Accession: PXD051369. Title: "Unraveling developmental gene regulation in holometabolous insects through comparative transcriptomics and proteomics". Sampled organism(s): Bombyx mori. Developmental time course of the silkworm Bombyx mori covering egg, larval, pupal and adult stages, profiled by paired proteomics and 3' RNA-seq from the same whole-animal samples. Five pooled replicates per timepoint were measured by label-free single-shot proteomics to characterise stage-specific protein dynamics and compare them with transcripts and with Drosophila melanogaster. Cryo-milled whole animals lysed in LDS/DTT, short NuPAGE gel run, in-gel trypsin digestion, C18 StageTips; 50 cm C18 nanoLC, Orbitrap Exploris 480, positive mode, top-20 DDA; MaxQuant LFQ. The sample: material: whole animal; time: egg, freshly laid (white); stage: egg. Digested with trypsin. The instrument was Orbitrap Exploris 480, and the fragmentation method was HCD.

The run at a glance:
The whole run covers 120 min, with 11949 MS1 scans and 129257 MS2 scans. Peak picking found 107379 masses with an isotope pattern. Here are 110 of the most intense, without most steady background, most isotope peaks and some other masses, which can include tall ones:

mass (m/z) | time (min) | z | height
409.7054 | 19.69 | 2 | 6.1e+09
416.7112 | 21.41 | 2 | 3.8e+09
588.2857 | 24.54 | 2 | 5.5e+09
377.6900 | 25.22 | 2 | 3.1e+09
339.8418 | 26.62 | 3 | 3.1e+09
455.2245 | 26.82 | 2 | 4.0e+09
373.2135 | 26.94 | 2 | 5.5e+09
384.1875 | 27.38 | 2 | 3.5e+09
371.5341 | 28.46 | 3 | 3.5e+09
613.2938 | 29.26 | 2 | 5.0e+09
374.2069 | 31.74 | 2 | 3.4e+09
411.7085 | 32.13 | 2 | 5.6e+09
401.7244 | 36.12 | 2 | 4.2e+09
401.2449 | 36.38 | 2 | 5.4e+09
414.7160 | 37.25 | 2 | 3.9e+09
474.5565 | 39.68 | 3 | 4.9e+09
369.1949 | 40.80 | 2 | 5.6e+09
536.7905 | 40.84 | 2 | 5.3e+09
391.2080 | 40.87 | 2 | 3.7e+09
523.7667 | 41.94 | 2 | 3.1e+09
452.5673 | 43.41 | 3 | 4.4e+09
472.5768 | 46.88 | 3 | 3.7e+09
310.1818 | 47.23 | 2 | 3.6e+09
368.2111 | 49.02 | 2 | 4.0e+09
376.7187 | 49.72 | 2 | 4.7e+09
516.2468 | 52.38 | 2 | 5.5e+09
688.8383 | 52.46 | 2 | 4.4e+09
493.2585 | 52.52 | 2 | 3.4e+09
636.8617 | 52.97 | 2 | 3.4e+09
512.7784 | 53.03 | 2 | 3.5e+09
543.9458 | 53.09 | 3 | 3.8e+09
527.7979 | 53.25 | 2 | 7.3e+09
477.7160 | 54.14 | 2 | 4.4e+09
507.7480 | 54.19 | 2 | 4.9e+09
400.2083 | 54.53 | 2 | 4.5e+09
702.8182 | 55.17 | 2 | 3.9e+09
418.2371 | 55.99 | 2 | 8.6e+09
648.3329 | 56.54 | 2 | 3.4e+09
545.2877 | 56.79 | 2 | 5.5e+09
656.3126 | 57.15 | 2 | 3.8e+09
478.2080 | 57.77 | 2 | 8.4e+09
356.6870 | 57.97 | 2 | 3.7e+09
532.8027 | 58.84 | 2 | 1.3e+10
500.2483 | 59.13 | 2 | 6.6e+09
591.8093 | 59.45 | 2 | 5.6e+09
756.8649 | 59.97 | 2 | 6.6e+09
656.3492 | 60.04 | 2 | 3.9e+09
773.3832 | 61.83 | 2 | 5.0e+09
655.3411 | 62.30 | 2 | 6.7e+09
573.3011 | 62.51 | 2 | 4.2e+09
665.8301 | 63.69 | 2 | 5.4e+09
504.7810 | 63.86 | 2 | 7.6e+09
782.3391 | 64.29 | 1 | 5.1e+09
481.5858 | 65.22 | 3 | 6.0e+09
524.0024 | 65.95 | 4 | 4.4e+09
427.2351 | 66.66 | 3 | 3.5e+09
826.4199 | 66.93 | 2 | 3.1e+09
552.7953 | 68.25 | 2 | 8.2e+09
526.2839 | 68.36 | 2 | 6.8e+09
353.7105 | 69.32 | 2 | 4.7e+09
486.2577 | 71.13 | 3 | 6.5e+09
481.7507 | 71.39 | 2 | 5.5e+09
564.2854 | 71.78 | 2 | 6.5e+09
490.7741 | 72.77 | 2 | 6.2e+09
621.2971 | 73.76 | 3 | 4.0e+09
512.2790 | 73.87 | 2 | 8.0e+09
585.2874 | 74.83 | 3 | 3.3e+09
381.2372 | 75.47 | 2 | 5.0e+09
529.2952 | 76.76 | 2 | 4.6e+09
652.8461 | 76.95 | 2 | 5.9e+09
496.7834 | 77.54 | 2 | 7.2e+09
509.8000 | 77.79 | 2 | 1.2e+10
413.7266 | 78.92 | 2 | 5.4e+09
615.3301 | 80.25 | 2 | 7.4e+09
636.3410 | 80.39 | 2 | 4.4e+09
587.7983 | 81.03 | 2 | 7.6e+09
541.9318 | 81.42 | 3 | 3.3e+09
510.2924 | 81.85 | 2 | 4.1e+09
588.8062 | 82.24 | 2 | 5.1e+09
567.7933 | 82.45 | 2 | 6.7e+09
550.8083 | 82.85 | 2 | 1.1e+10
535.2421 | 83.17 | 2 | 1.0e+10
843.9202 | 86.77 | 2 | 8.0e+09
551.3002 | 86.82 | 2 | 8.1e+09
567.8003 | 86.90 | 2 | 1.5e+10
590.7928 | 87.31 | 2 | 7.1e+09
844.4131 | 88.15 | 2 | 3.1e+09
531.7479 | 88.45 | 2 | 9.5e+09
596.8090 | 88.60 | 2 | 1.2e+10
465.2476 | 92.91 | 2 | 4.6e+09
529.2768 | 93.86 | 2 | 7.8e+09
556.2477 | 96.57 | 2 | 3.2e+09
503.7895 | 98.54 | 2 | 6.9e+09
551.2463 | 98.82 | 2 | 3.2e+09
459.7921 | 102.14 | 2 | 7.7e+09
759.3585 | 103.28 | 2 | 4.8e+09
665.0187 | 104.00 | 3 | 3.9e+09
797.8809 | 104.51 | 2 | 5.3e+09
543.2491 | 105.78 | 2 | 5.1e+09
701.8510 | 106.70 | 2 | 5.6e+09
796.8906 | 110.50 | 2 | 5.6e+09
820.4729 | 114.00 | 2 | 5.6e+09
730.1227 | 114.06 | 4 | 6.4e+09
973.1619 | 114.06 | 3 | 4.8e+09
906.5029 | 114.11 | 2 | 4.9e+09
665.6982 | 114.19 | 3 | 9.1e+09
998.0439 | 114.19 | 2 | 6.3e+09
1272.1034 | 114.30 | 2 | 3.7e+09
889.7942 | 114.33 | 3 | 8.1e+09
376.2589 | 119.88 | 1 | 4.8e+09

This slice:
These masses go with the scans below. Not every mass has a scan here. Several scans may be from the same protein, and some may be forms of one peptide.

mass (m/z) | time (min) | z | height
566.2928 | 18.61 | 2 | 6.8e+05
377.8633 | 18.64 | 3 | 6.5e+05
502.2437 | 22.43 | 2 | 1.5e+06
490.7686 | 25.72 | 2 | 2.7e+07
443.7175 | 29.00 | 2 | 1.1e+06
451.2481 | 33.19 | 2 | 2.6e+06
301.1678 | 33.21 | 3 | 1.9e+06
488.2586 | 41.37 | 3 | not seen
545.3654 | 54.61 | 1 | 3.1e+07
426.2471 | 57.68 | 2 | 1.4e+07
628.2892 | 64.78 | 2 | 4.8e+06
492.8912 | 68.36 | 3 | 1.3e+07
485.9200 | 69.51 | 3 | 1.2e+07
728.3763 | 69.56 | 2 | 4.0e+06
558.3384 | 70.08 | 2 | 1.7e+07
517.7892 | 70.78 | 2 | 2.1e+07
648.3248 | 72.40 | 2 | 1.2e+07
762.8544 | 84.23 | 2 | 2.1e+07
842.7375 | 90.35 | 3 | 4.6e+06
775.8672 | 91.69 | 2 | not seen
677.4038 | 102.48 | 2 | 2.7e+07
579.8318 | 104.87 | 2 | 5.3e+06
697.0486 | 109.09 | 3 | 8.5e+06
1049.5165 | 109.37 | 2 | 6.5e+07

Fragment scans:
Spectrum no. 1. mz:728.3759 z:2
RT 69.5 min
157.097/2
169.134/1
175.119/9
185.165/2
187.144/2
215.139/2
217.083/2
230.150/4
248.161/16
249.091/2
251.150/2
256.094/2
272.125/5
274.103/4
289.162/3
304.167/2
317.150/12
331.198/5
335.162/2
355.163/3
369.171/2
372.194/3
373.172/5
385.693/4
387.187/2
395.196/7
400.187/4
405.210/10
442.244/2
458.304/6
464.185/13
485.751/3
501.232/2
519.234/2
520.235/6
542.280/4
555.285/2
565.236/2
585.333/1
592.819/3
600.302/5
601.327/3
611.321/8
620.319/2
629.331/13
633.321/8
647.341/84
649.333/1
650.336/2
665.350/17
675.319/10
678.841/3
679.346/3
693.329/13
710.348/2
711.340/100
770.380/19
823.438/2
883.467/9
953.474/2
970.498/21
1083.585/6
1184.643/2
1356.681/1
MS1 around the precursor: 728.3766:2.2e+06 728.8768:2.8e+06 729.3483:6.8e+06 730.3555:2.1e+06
Interpretation: VGDTLSLHIDTER, 0.99
From: Alanine--tRNA ligase, cytoplasmic (P21894)
Explained peaks:
* 157.097 = b2
* 175.119 = y1
* 256.094 = GDT-H2O internal
* 272.125 = b3
* 274.103 = GDT internal
* 304.167 = y2
* 355.163 = b4-H2O
* 373.172 = b4
* 385.693 = y6++
* 387.187 = GDTL internal
* 405.210 = y3
* 485.751 = y8++
* 520.235 = y4
* 555.285 = b6-H2O
* 592.819 = y10++
* 633.321 = y5
* 650.336 = y11++
* 678.841 = y12++
* 679.346 = y12++ isotope
* 770.380 = y6
* 823.438 = b8
* 883.467 = y7
* 953.474 = y8-NH3
* 970.498 = y8
* 1083.585 = y9
* 1184.643 = y10
* 1356.681 = y12

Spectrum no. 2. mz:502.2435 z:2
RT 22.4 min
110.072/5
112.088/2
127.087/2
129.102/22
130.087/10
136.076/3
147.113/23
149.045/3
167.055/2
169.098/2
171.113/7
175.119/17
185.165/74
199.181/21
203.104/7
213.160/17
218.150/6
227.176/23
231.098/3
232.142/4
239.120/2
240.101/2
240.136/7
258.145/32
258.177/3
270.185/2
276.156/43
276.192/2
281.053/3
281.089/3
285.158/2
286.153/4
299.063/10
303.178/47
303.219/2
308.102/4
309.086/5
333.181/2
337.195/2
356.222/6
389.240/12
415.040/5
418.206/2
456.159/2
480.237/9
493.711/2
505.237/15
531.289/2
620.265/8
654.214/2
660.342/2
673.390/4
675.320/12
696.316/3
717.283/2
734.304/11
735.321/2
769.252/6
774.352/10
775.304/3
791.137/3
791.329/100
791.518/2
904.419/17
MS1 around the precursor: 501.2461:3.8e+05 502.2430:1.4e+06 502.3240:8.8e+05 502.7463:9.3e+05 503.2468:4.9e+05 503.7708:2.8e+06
Interpretation: VLGNDSDQR, 0.99
From: Alanine--tRNA ligase, cytoplasmic (P21894)
Explained peaks:
* 112.088 = imm R-NH3
* 171.113 = LG internal
* 175.119 = y1
* 185.165 = a2
* 213.160 = b2
* 270.185 = b3
* 285.158 = LGN internal
* 286.153 = y2-NH3
* 303.178 = y2
* 418.206 = y3
* 505.237 = y4
* 620.265 = y5
* 717.283 = y6-NH3
* 734.304 = y6
* 791.329 = y7
* 904.419 = y8

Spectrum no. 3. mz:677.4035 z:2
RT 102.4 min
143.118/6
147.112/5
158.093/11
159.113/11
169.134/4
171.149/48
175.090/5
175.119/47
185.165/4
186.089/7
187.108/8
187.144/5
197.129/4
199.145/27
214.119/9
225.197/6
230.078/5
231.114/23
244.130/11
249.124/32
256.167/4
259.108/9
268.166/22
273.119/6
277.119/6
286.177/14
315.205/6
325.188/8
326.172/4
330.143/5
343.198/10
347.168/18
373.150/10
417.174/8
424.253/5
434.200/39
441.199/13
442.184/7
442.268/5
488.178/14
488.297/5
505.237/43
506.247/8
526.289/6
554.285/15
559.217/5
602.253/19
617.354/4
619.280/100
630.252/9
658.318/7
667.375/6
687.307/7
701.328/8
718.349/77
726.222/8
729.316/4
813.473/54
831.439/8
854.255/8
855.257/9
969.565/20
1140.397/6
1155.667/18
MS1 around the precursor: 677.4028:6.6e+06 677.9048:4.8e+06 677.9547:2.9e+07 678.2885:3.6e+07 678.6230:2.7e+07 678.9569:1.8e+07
Interpretation: VVSVGVPVEDLIK, 0.99
From: Alanine--tRNA ligase, cytoplasmic (P21894)
Explained peaks:
* 147.112 = y1
* 171.149 = a2
* 199.145 = b2
* 244.130 = SVG internal
* 256.167 = VGV internal
* 268.166 = b3-H2O
* 286.177 = b3
* 326.172 = PVE internal
* 343.198 = VSVG internal
* 424.253 = b5-H2O
* 441.199 = PVED internal
* 442.268 = b5
* 554.285 = PVEDL internal
* 617.354 = y5
* 813.473 = y7
* 969.565 = y9
* 1155.667 = y11

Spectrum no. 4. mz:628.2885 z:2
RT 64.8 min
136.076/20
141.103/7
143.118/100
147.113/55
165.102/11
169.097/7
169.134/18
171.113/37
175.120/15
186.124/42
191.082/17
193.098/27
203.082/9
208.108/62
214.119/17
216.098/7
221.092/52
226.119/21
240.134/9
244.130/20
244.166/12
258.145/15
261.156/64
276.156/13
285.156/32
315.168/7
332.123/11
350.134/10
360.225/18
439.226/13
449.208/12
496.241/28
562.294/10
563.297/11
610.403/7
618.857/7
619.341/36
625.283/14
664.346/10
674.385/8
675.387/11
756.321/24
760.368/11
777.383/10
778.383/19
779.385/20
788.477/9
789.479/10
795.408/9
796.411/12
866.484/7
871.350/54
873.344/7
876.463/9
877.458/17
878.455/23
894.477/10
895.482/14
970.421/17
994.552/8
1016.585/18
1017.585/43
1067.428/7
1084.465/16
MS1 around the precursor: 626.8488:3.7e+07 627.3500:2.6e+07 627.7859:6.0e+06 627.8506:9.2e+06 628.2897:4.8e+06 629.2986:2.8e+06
Interpretation: GLNVDMEGYEK with an M+1 precursor, 0.99
From: Alanine--tRNA ligase, cytoplasmic (P21894)
Explained peaks:
* 136.076 = imm Y
* 143.118 = a2
* 147.113 = y1
* 171.113 = b2
* 258.145 = y2-H2O
* 276.156 = y2
* 285.156 = b3
* 332.123 = EGY-H2O internal
* 350.134 = EGY internal
* 496.241 = y4
* 625.283 = y5
* 756.321 = y6
* 871.350 = y7
* 970.421 = y8
* 1067.428 = y9-NH3
* 1084.465 = y9

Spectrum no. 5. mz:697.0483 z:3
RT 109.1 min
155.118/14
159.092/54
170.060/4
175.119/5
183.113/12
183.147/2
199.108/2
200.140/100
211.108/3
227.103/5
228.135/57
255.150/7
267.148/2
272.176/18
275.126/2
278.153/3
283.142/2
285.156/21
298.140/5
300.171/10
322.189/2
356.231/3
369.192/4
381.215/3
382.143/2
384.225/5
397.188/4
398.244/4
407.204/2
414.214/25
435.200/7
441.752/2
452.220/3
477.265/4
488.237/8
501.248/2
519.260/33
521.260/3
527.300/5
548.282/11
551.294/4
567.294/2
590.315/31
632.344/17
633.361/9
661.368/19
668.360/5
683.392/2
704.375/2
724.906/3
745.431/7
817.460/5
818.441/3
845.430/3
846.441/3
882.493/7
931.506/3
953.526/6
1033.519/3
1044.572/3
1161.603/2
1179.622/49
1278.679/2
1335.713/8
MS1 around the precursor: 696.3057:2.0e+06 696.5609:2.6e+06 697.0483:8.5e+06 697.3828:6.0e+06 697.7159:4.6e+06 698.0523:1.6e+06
Interpretation: NIWLNLGVPEAHILPGSMK, 0.99
From: Alanine--tRNA ligase, cytoplasmic (P21894)
Explained peaks:
* 159.092 = imm W
* 199.108 = PE-CO internal
* 200.140 = a2
* 211.108 = b2-NH3
* 227.103 = PE internal
* 228.135 = b2
* 272.176 = IW-CO internal
* 278.153 = y2
* 285.156 = NLG internal
* 298.140 = PEA internal
* 300.171 = IW internal
* 322.189 = AHI internal
* 384.225 = NLGV internal
* 397.188 = b3-NH3
* 398.244 = LNLG internal
* 414.214 = b3
* 435.200 = PEAH internal
* 441.752 = y8++
* 477.265 = y9++
* 501.248 = y5-H2O
* 519.260 = y5
* 527.300 = b4
* 548.282 = PEAHI internal
* 590.315 = y11++
* 632.344 = y6
* 661.368 = PEAHIL internal
* 668.360 = y13++
* 724.906 = y14++
* 745.431 = y7
* 882.493 = y8
* 931.506 = y17++
* 953.526 = y9
* 1161.603 = y11-H2O
* 1179.622 = y11
* 1278.679 = y12
* 1335.713 = y13

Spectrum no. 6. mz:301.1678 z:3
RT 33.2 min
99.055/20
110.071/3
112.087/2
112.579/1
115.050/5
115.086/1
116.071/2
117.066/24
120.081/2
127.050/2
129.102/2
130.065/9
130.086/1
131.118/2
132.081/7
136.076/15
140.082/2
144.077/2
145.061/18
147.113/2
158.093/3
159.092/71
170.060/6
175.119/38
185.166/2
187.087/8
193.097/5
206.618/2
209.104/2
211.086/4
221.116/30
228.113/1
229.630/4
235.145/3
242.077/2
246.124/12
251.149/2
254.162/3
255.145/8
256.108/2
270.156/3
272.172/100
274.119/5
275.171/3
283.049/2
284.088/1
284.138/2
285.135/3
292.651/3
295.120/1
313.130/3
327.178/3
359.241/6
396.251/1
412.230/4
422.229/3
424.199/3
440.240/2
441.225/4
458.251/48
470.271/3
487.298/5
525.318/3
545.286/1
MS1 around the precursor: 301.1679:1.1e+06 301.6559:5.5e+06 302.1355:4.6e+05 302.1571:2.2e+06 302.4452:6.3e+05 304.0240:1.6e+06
Interpretation: GGYVLHAGK, 0.90
From: Alanine--tRNA ligase, cytoplasmic (P21894)
Explained peaks:
* 110.071 = imm H
* 115.050 = b2
* 129.102 = y1-H2O
* 130.086 = y1-NH3
* 136.076 = imm Y
* 147.113 = y1
* 206.618 = y4++
* 275.171 = y3
* 412.230 = y4
* 525.318 = y5

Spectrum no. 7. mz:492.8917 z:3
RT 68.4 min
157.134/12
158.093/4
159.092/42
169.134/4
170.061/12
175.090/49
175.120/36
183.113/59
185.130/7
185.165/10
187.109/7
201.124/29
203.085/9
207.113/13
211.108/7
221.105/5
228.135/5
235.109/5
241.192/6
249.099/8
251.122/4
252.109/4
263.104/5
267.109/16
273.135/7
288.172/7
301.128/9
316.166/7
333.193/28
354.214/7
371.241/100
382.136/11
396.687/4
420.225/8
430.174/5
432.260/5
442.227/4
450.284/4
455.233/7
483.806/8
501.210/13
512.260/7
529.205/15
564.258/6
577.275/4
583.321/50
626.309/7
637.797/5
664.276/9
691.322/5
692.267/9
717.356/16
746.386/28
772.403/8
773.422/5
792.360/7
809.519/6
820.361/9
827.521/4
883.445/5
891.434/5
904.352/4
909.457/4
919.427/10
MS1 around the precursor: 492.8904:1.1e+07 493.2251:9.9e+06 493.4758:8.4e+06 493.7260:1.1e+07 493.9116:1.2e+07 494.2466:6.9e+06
Interpretation: AMFDEHYPDPVR, 0.99
From: Alanine--tRNA ligase, cytoplasmic (P21894)
Explained peaks:
* 158.093 = y1-NH3
* 175.090 = a2
* 175.120 = y1
* 203.085 = b2
* 354.214 = y3-NH3
* 371.241 = y3
* 382.136 = DEH internal
* 430.174 = EHY internal
* 442.227 = y7++
* 529.205 = FDEH internal
* 564.258 = y9++
* 583.321 = y5
* 637.797 = y10++
* 746.386 = y6
* 883.445 = y7

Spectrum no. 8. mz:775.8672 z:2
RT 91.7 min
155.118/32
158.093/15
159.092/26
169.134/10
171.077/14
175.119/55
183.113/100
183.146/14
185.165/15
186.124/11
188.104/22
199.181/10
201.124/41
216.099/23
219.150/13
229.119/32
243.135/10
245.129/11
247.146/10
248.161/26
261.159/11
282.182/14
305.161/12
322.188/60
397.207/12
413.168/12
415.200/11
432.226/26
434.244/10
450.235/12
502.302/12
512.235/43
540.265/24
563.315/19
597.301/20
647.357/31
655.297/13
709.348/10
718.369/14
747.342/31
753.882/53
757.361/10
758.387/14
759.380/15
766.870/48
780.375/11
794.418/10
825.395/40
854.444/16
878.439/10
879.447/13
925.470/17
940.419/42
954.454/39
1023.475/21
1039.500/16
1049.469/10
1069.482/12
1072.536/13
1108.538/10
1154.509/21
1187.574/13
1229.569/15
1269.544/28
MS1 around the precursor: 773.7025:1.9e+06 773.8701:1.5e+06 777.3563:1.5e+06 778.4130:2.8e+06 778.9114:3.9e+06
Interpretation: [Delta:H(2)C(2)]-VGVDDVDGIDMAYR, 0.90
From: Alanine--tRNA ligase, cytoplasmic (P21894)
Explained peaks:
* 155.118 = a2
* 158.093 = y1-NH3
* 175.119 = y1
* 183.113 = b2
* 282.182 = b3
* 397.207 = b4
* 512.235 = b5
* 540.265 = y4
* 655.297 = y5
* 825.395 = y7
* 878.439 = b9-H2O
* 940.419 = y8
* 1039.500 = y9
* 1154.509 = y10
* 1269.544 = y11

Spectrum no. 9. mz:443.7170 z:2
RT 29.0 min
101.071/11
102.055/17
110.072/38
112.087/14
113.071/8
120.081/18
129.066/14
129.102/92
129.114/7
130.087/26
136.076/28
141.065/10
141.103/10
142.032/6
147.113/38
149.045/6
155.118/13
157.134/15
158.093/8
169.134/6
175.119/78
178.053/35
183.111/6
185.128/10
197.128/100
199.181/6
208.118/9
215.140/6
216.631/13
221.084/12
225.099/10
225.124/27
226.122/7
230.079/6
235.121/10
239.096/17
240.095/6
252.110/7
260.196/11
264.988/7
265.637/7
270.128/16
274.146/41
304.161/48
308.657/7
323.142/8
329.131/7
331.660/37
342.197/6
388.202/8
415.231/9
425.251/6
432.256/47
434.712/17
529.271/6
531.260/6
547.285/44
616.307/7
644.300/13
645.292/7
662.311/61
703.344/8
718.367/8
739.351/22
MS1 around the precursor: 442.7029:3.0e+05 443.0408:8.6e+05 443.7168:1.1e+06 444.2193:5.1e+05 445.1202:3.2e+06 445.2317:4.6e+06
Interpretation: [Gln->pyro-Glu]-QLDDKER, 0.99
From: Alanine--tRNA ligase, cytoplasmic (P21894)
Explained peaks:
* 101.071 = imm Q
* 102.055 = imm E
* 112.087 = imm R-NH3
* 129.114 = imm R
* 158.093 = y1-NH3
* 175.119 = y1
* 197.128 = a2
* 225.124 = b2
* 274.146 = y4++
* 304.161 = y2
* 331.660 = y5++
* 388.202 = y6++
* 415.231 = y3-NH3
* 432.256 = y3
* 434.712 = precursor-H2O++
* 529.271 = y4-H2O
* 547.285 = y4
* 644.300 = y5-H2O
* 662.311 = y5

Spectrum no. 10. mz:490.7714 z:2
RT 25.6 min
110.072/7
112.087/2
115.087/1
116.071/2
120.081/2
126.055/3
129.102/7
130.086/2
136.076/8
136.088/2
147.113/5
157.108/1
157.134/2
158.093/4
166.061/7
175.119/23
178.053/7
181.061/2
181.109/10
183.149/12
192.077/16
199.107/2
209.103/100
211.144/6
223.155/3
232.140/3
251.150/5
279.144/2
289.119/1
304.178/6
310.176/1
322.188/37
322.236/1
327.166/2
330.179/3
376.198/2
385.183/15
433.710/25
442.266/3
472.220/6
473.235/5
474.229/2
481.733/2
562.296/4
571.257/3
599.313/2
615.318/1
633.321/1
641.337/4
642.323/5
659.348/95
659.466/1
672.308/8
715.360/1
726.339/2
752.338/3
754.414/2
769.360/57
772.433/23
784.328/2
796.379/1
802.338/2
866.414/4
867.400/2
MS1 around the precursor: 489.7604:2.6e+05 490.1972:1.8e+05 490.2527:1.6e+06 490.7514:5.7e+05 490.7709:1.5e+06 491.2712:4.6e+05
Interpretation: unassigned

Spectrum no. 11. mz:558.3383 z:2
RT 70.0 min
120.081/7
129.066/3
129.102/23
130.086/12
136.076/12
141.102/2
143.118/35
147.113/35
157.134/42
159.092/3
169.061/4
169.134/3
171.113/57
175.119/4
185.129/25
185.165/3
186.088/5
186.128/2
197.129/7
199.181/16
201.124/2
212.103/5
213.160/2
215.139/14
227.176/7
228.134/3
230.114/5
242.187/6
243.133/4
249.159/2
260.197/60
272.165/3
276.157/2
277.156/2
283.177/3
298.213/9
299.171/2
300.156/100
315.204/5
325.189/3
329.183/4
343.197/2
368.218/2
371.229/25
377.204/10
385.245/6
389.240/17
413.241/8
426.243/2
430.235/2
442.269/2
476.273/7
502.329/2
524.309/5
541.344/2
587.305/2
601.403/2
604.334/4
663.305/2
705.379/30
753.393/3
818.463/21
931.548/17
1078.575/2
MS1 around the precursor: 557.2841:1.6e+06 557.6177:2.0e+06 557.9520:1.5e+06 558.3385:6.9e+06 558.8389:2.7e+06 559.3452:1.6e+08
Interpretation: AIIITQVTEK, 0.99
From: Alanine--tRNA ligase, cytoplasmic (P21894)
Explained peaks:
* 129.102 = y1-H2O
* 130.086 = y1-NH3
* 147.113 = y1
* 157.134 = a2
* 185.129 = b2
* 276.157 = y2
* 298.213 = b3
* 325.189 = ITQ-H2O internal
* 329.183 = TQV internal
* 343.197 = ITQ internal
* 377.204 = y3
* 442.269 = ITQV internal
* 476.273 = y4
* 587.305 = y5-NH3
* 604.334 = y5
* 705.379 = y6
* 818.463 = y7
* 931.548 = y8

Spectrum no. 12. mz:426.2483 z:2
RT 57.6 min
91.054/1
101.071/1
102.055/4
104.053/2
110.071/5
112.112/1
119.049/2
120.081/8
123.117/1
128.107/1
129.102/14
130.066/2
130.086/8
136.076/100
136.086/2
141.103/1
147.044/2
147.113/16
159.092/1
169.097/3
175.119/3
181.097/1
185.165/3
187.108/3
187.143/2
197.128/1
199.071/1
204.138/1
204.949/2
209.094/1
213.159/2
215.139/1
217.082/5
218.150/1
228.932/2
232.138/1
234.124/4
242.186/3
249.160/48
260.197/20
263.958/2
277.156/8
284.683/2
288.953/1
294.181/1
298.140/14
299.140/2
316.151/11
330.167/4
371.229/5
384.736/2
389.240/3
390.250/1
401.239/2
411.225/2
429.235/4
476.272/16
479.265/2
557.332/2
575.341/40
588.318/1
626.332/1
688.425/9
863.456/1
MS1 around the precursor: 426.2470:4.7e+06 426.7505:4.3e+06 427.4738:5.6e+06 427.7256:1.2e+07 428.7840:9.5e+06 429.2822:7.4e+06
Interpretation: YIVSELK, 0.99
From: Alanine--tRNA ligase, cytoplasmic (P21894)
Explained peaks:
* 102.055 = imm E
* 129.102 = y1-H2O
* 130.086 = y1-NH3
* 136.076 = imm Y
* 147.113 = y1
* 169.097 = VS-H2O internal
* 185.165 = IV-CO internal
* 187.108 = VS internal
* 199.071 = SE-H2O internal
* 213.159 = IV internal
* 217.082 = SE internal
* 242.186 = y2-H2O
* 249.160 = a2
* 260.197 = y2
* 277.156 = b2
* 298.140 = VSE-H2O internal
* 316.151 = VSE internal
* 330.167 = SEL internal
* 371.229 = y3-H2O
* 389.240 = y3
* 429.235 = IVSE internal
* 476.272 = y4
* 557.332 = y5-H2O
* 575.341 = y5
* 688.425 = y6

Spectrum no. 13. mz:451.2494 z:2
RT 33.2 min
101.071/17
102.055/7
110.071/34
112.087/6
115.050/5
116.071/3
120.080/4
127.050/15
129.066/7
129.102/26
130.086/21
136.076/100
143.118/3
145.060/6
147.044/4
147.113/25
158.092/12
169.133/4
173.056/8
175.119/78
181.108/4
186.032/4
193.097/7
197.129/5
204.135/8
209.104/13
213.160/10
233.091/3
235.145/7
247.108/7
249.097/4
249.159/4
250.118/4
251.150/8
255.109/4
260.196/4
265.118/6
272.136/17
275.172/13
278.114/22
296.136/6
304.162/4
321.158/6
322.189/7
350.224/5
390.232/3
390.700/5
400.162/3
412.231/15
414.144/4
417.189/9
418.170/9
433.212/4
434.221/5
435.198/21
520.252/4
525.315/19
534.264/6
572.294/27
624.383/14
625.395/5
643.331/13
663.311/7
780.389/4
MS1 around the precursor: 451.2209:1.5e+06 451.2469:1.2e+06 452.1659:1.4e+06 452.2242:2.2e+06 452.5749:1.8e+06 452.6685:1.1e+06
Same neutral mass as scan 6, at another charge and at about the same time. Shared peaks include scan 6's b2, y1, y3, y4 and y5.
Interpretation: GGYVLHAGK, 0.99
From: Alanine--tRNA ligase, cytoplasmic (P21894)
Explained peaks:
* 110.071 = imm H
* 115.050 = b2
* 129.102 = y1-H2O
* 130.086 = y1-NH3
* 136.076 = imm Y
* 147.113 = y1
* 204.135 = y2
* 250.118 = a3
* 275.172 = y3
* 278.114 = b3
* 322.189 = LHA internal
* 412.231 = y4
* 525.315 = y5
* 624.383 = y6

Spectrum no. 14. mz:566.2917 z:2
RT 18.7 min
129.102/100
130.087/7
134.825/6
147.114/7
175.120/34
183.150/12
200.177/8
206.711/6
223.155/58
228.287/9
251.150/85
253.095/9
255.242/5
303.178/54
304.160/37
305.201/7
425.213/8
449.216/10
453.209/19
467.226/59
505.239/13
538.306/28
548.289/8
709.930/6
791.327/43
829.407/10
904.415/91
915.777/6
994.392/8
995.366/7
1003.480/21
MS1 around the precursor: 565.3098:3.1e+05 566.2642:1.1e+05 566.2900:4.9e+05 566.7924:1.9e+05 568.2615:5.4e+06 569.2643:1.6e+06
Relative to scan 2, the neutral mass is about 128.10 Da heavier. The peaks in common include scan 2's y1, y2, y4, y7 and y8.
Interpretation: KVLGNDSDQR, 0.99
From: Alanine--tRNA ligase, cytoplasmic (P21894)
Explained peaks:
* 175.120 = y1
* 200.177 = a2
* 303.178 = y2
* 505.239 = y4
* 791.327 = y7
* 829.407 = b8
* 904.415 = y8
* 1003.480 = y9

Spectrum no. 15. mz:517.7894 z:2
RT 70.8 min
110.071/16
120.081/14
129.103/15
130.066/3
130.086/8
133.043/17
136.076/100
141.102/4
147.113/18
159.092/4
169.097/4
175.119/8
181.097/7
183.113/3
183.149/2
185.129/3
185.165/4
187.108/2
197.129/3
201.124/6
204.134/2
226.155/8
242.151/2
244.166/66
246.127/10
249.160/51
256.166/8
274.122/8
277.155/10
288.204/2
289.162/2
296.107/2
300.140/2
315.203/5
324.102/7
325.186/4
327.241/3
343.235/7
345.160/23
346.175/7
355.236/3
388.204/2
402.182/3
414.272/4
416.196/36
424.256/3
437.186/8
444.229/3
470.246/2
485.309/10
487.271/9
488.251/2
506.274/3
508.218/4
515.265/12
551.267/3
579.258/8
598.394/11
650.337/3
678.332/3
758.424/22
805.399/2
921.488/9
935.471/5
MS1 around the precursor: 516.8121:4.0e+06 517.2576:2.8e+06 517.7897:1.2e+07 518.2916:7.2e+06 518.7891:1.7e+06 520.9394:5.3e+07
Interpretation: IYC[Carbamidomethyl]LAAVPK, 0.99
From: Alanine--tRNA ligase, cytoplasmic (P21894)
Explained peaks:
* 129.103 = y1-H2O
* 130.086 = y1-NH3
* 133.043 = imm C(cam)
* 136.076 = imm Y
* 147.113 = y1
* 185.129 = LA internal
* 197.129 = VP internal
* 226.155 = y2-H2O
* 242.151 = AAV internal
* 244.166 = y2
* 246.127 = C[Carbamidomethyl]L-CO internal
* 249.160 = a2
* 256.166 = LAA internal
* 274.122 = C[Carbamidomethyl]L internal
* 277.155 = b2
* 296.107 = YC[Carbamidomethyl]-CO internal
* 324.102 = YC[Carbamidomethyl] internal
* 343.235 = y3
* 345.160 = C[Carbamidomethyl]LA internal
* 355.236 = LAAV internal
* 414.272 = y4
* 416.196 = C[Carbamidomethyl]LAA internal
* 437.186 = b3
* 485.309 = y5
* 598.394 = y6
* 758.424 = y7
* 921.488 = y8

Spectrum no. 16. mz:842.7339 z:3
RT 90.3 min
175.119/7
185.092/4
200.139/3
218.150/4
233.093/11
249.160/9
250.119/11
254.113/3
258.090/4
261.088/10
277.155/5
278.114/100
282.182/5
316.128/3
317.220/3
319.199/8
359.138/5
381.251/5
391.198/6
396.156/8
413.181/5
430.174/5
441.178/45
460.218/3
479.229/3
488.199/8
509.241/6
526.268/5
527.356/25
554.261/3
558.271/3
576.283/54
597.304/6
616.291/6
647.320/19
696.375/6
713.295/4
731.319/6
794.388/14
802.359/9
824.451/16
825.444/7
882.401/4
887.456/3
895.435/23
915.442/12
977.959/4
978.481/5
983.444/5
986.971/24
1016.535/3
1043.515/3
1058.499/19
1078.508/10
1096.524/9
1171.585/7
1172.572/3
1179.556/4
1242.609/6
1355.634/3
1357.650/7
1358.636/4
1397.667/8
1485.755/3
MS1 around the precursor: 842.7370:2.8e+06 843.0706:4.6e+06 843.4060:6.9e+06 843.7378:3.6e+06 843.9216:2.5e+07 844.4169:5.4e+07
Interpretation: YNYLPSSTDKDALYTFAPC[Carbamidomethyl]TAK, 0.99
From: Alanine--tRNA ligase, cytoplasmic (P21894)
Explained peaks:
* 185.092 = PS internal
* 200.139 = y2-H2O
* 218.150 = y2
* 249.160 = YL-CO internal
* 250.119 = a2
* 258.090 = PC[Carbamidomethyl] internal
* 261.088 = b2-NH3
* 277.155 = YL internal
* 278.114 = b2
* 319.199 = y3
* 359.138 = PC[Carbamidomethyl]T internal
* 391.198 = NYL internal
* 413.181 = a3
* 430.174 = APC[Carbamidomethyl]T internal
* 441.178 = b3
* 479.229 = y4
* 488.199 = PSSTD internal
* 526.268 = a4
* 554.261 = b4
* 558.271 = y5-H2O
* 576.283 = y5
* 616.291 = PSSTDK internal
* 647.320 = y6
* 794.388 = y7
* 895.435 = y8
* 977.959 = y18-H2O++
* 986.971 = y18++
* 1043.515 = y19++
* 1058.499 = y9
* 1171.585 = y10
* 1357.650 = y12
* 1485.755 = y13

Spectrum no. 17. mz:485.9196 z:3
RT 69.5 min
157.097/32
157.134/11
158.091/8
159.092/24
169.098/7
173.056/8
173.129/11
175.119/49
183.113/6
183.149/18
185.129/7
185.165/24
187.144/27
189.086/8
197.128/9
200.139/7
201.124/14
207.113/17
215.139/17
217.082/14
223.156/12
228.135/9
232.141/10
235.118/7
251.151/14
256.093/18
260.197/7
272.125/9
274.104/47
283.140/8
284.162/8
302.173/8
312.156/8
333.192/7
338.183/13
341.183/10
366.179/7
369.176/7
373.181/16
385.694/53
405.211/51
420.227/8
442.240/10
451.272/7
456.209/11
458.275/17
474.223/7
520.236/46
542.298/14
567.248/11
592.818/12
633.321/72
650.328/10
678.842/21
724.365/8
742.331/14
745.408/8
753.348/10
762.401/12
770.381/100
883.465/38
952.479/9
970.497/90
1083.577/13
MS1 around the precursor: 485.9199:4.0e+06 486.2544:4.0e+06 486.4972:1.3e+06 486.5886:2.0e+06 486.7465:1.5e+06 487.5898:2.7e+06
The same neutral mass as scan 1, at another charge and at about the same time. Recurring here: that scan's y6, y6++, y7, y8, y9, y10++, y11++ and y12++.
Interpretation: VGDTLSLHIDTER, 0.99
From: Alanine--tRNA ligase, cytoplasmic (P21894)
Explained peaks:
* 157.097 = b2
* 158.091 = y1-NH3
* 173.056 = GD internal
* 173.129 = LS-CO internal
* 175.119 = y1
* 183.113 = LS-H2O internal
* 187.144 = TL-CO internal
* 189.086 = DT-CO internal
* 197.128 = TL-H2O internal
* 201.124 = LS internal
* 215.139 = TL internal
* 217.082 = DT internal
* 223.156 = LH-CO internal
* 251.151 = LH internal
* 256.093 = GDT-H2O internal
* 272.125 = b3
* 274.104 = GDT internal
* 284.162 = TLS-H2O internal
* 302.173 = TLS internal
* 338.183 = SLH internal
* 366.179 = HID internal
* 385.694 = y6++
* 405.211 = y3
* 442.240 = y7++
* 520.236 = y4
* 542.298 = y9++
* 592.818 = y10++
* 633.321 = y5
* 650.328 = y11++
* 678.842 = y12++
* 753.348 = y6-NH3
* 770.381 = y6
* 883.465 = y7
* 952.479 = y8-H2O
* 970.497 = y8
* 1083.577 = y9

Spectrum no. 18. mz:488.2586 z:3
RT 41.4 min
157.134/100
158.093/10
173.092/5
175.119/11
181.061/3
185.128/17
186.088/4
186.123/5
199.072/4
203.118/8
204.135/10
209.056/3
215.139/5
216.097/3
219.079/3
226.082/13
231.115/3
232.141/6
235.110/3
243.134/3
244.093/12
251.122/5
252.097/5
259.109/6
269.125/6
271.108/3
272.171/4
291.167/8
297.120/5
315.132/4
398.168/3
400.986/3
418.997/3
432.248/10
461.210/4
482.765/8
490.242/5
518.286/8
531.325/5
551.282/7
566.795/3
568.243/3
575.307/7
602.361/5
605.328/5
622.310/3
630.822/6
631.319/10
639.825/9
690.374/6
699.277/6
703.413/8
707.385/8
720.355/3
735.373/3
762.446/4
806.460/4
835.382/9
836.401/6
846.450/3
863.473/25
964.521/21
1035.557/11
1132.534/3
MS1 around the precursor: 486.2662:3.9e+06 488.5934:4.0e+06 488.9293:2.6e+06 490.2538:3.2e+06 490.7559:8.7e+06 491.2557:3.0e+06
Interpretation: AIENATGVRPYSGK, 0.99
From: Alanine--tRNA ligase, cytoplasmic (P21894)
Explained peaks:
* 157.134 = a2
* 158.093 = NA-CO internal
* 173.092 = AT internal
* 185.128 = b2
* 186.088 = NA internal
* 186.123 = y2-H2O
* 204.135 = y2
* 215.139 = IE-CO internal
* 216.097 = EN-CO internal
* 226.082 = EN-H2O internal
* 243.134 = IE internal
* 244.093 = EN internal
* 291.167 = y3
* 297.120 = ENA-H2O internal
* 315.132 = ENA internal
* 482.765 = y9++
* 518.286 = y10++
* 551.282 = y5
* 566.795 = y11-NH3++
* 575.307 = y11++
* 630.822 = y12-H2O++
* 631.319 = y12-NH3++
* 639.825 = y12++
* 707.385 = y6
* 806.460 = y7
* 846.450 = y8-NH3
* 863.473 = y8
* 964.521 = y9
* 1035.557 = y10

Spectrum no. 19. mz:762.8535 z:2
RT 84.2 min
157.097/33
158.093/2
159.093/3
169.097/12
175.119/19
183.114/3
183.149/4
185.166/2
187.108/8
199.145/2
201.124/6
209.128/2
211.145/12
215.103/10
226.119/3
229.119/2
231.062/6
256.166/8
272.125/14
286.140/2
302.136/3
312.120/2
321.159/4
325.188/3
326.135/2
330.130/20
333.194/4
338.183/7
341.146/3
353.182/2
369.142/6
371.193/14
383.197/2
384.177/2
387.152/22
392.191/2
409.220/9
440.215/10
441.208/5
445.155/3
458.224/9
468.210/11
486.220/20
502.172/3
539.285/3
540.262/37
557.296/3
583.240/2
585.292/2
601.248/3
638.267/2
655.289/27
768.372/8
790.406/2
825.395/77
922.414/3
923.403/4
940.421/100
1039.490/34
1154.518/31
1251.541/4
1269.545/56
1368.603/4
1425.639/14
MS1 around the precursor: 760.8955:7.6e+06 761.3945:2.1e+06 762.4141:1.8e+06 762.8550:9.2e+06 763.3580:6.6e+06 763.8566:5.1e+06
Against scan 8, the neutral mass is about 26.03 Da lighter. The peaks in common include scan 8's y1, y4, y5, y7, y8, y9, y10 and y11. Shifted by that mass: that scan's b5 to 486.220.
Interpretation: VGVDDVDGIDMAYR, 0.99
From: Alanine--tRNA ligase, cytoplasmic (P21894)
Explained peaks:
* 157.097 = b2
* 158.093 = y1-NH3
* 175.119 = y1
* 187.108 = VD-CO internal
* 201.124 = ID-CO internal
* 215.103 = VD internal
* 229.119 = ID internal
* 231.062 = DD internal
* 256.166 = b3
* 272.125 = GVD internal
* 286.140 = DGI internal
* 321.159 = y2-NH3
* 330.130 = VDD internal
* 338.183 = y2
* 353.182 = b4-H2O
* 371.193 = b4
* 387.152 = GVDD internal
* 392.191 = y3-NH3
* 409.220 = y3
* 445.155 = DDVD internal
* 458.224 = a5
* 468.210 = b5-H2O
* 486.220 = b5
* 540.262 = y4
* 557.296 = a6
* 585.292 = b6
* 638.267 = y5-NH3
* 655.289 = y5
* 768.372 = y6
* 825.395 = y7
* 922.414 = y8-H2O
* 923.403 = y8-NH3
* 940.421 = y8
* 1039.490 = y9
* 1154.518 = y10
* 1251.541 = y11-H2O
* 1269.545 = y11
* 1368.603 = y12
* 1425.639 = y13

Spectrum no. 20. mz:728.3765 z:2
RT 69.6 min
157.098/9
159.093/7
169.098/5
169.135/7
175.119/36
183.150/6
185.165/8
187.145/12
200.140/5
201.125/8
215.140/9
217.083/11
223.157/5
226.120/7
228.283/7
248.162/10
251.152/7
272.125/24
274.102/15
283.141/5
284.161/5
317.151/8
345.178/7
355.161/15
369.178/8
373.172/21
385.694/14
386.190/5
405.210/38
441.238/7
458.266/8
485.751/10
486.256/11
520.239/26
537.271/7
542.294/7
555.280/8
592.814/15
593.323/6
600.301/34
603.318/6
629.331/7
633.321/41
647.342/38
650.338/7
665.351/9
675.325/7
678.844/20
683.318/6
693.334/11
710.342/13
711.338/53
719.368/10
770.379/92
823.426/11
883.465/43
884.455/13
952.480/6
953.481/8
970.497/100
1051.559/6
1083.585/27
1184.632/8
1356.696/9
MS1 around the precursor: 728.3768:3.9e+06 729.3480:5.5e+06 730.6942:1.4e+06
Same precursor as scan 1 and at about the same time. Shared peaks include scan 1's y7, y8, y8++, y9, y10, y10++, y11++ and y12++.
Interpretation: VGDTLSLHIDTER, 0.99
From: Alanine--tRNA ligase, cytoplasmic (P21894)
Explained peaks:
* 157.098 = b2
* 175.119 = y1
* 187.145 = TL-CO internal
* 201.125 = LS internal
* 215.140 = TL internal
* 217.083 = DT internal
* 223.157 = LH-CO internal
* 251.152 = LH internal
* 272.125 = b3
* 274.102 = GDT internal
* 345.178 = a4
* 355.161 = b4-H2O
* 373.172 = b4
* 385.694 = y6++
* 405.210 = y3
* 485.751 = y8++
* 486.256 = b5
* 520.239 = y4
* 542.294 = y9++
* 555.280 = b6-H2O
* 592.814 = y10++
* 633.321 = y5
* 650.338 = y11++
* 678.844 = y12++
* 719.368 = precursor-H2O++
* 770.379 = y6
* 823.426 = b8
* 883.465 = y7
* 952.480 = y8-H2O
* 953.481 = y8-NH3
* 970.497 = y8
* 1083.585 = y9
* 1184.632 = y10

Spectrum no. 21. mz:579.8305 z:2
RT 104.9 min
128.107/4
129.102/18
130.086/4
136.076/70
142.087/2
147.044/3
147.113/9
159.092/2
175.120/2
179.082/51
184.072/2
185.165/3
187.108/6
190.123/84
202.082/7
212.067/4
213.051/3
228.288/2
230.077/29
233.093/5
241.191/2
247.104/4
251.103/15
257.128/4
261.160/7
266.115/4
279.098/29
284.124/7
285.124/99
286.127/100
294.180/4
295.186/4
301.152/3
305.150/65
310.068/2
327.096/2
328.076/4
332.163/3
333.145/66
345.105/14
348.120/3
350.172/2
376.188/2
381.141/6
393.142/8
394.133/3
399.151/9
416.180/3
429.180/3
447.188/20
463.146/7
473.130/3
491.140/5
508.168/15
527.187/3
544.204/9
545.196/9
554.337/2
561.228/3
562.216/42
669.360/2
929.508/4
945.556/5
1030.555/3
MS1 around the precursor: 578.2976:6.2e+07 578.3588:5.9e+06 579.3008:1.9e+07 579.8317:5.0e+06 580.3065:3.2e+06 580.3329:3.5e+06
Interpretation: KTFIDFFIK, 0.90
From: Alanine--tRNA ligase, cytoplasmic (P21894)
Explained peaks:
* 129.102 = y1-H2O
* 130.086 = y1-NH3
* 147.113 = y1
* 554.337 = y4
* 669.360 = y5
* 929.508 = y7
* 1030.555 = y8

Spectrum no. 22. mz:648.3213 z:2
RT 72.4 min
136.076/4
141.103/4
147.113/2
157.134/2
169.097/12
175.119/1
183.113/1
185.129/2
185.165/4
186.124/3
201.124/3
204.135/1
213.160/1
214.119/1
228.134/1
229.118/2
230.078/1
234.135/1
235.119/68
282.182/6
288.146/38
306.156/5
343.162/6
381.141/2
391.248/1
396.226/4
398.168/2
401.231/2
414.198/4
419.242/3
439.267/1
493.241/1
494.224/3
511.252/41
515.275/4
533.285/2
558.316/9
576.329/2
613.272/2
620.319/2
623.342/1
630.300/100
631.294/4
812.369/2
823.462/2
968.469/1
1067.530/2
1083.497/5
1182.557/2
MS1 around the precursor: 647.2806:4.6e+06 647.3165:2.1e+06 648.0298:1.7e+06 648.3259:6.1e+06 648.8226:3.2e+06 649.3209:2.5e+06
Interpretation: IDDETVEFTVK, 0.90
From: Alanine--tRNA ligase, cytoplasmic (P21894)
Explained peaks:
* 147.113 = y1
* 201.124 = a2
* 229.118 = b2
* 623.342 = y5
* 823.462 = y7
* 1067.530 = y9
* 1182.557 = y10

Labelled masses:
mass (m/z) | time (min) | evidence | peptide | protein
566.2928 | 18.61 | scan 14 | KVLGNDSDQR | Alanine--tRNA ligase, cytoplasmic (P21894)
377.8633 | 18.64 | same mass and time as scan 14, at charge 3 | KVLGNDSDQR | Alanine--tRNA ligase, cytoplasmic (P21894)
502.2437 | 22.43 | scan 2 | VLGNDSDQR | Alanine--tRNA ligase, cytoplasmic (P21894)
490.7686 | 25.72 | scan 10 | no label | -
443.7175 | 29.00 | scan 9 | [Gln->pyro-Glu]-QLDDKER | Alanine--tRNA ligase, cytoplasmic (P21894)
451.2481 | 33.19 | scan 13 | GGYVLHAGK | Alanine--tRNA ligase, cytoplasmic (P21894)
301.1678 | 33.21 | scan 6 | GGYVLHAGK | Alanine--tRNA ligase, cytoplasmic (P21894)
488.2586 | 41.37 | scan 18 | AIENATGVRPYSGK | Alanine--tRNA ligase, cytoplasmic (P21894)
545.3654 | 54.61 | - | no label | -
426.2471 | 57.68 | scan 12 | YIVSELK | Alanine--tRNA ligase, cytoplasmic (P21894)
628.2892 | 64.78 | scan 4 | GLNVDMEGYEK with an M+1 precursor | Alanine--tRNA ligase, cytoplasmic (P21894)
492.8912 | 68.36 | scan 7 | AMFDEHYPDPVR | Alanine--tRNA ligase, cytoplasmic (P21894)
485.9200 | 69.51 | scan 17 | VGDTLSLHIDTER | Alanine--tRNA ligase, cytoplasmic (P21894)
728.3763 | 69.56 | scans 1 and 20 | VGDTLSLHIDTER | Alanine--tRNA ligase, cytoplasmic (P21894)
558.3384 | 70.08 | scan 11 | AIIITQVTEK | Alanine--tRNA ligase, cytoplasmic (P21894)
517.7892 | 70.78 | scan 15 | IYC[Carbamidomethyl]LAAVPK | Alanine--tRNA ligase, cytoplasmic (P21894)
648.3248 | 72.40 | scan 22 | IDDETVEFTVK | Alanine--tRNA ligase, cytoplasmic (P21894)
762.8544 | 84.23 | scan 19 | VGVDDVDGIDMAYR | Alanine--tRNA ligase, cytoplasmic (P21894)
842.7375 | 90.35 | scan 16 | YNYLPSSTDKDALYTFAPC[Carbamidomethyl]TAK | Alanine--tRNA ligase, cytoplasmic (P21894)
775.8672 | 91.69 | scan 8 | [Delta:H(2)C(2)]-VGVDDVDGIDMAYR | Alanine--tRNA ligase, cytoplasmic (P21894)
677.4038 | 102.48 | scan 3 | VVSVGVPVEDLIK | Alanine--tRNA ligase, cytoplasmic (P21894)
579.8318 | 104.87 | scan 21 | KTFIDFFIK | Alanine--tRNA ligase, cytoplasmic (P21894)
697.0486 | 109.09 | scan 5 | NIWLNLGVPEAHILPGSMK | Alanine--tRNA ligase, cytoplasmic (P21894)
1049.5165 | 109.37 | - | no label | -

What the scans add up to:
- Scans 1, 2, 3, 4, 5, 6, 7, 8, 9, 11, 12, 13, 14, 15, 16, 17, 18, 19, 20, 21 and 22: 17 peptides of Alanine--tRNA ligase, cytoplasmic (P21894). These scans cover residues 12-20, 154-172, 269-296, 433-443, 487-508, 554-564, 570-578, 585-597, 617-626, 685-709, 828-834, 838-847, 860-866 and 902-910 of its 967 residues.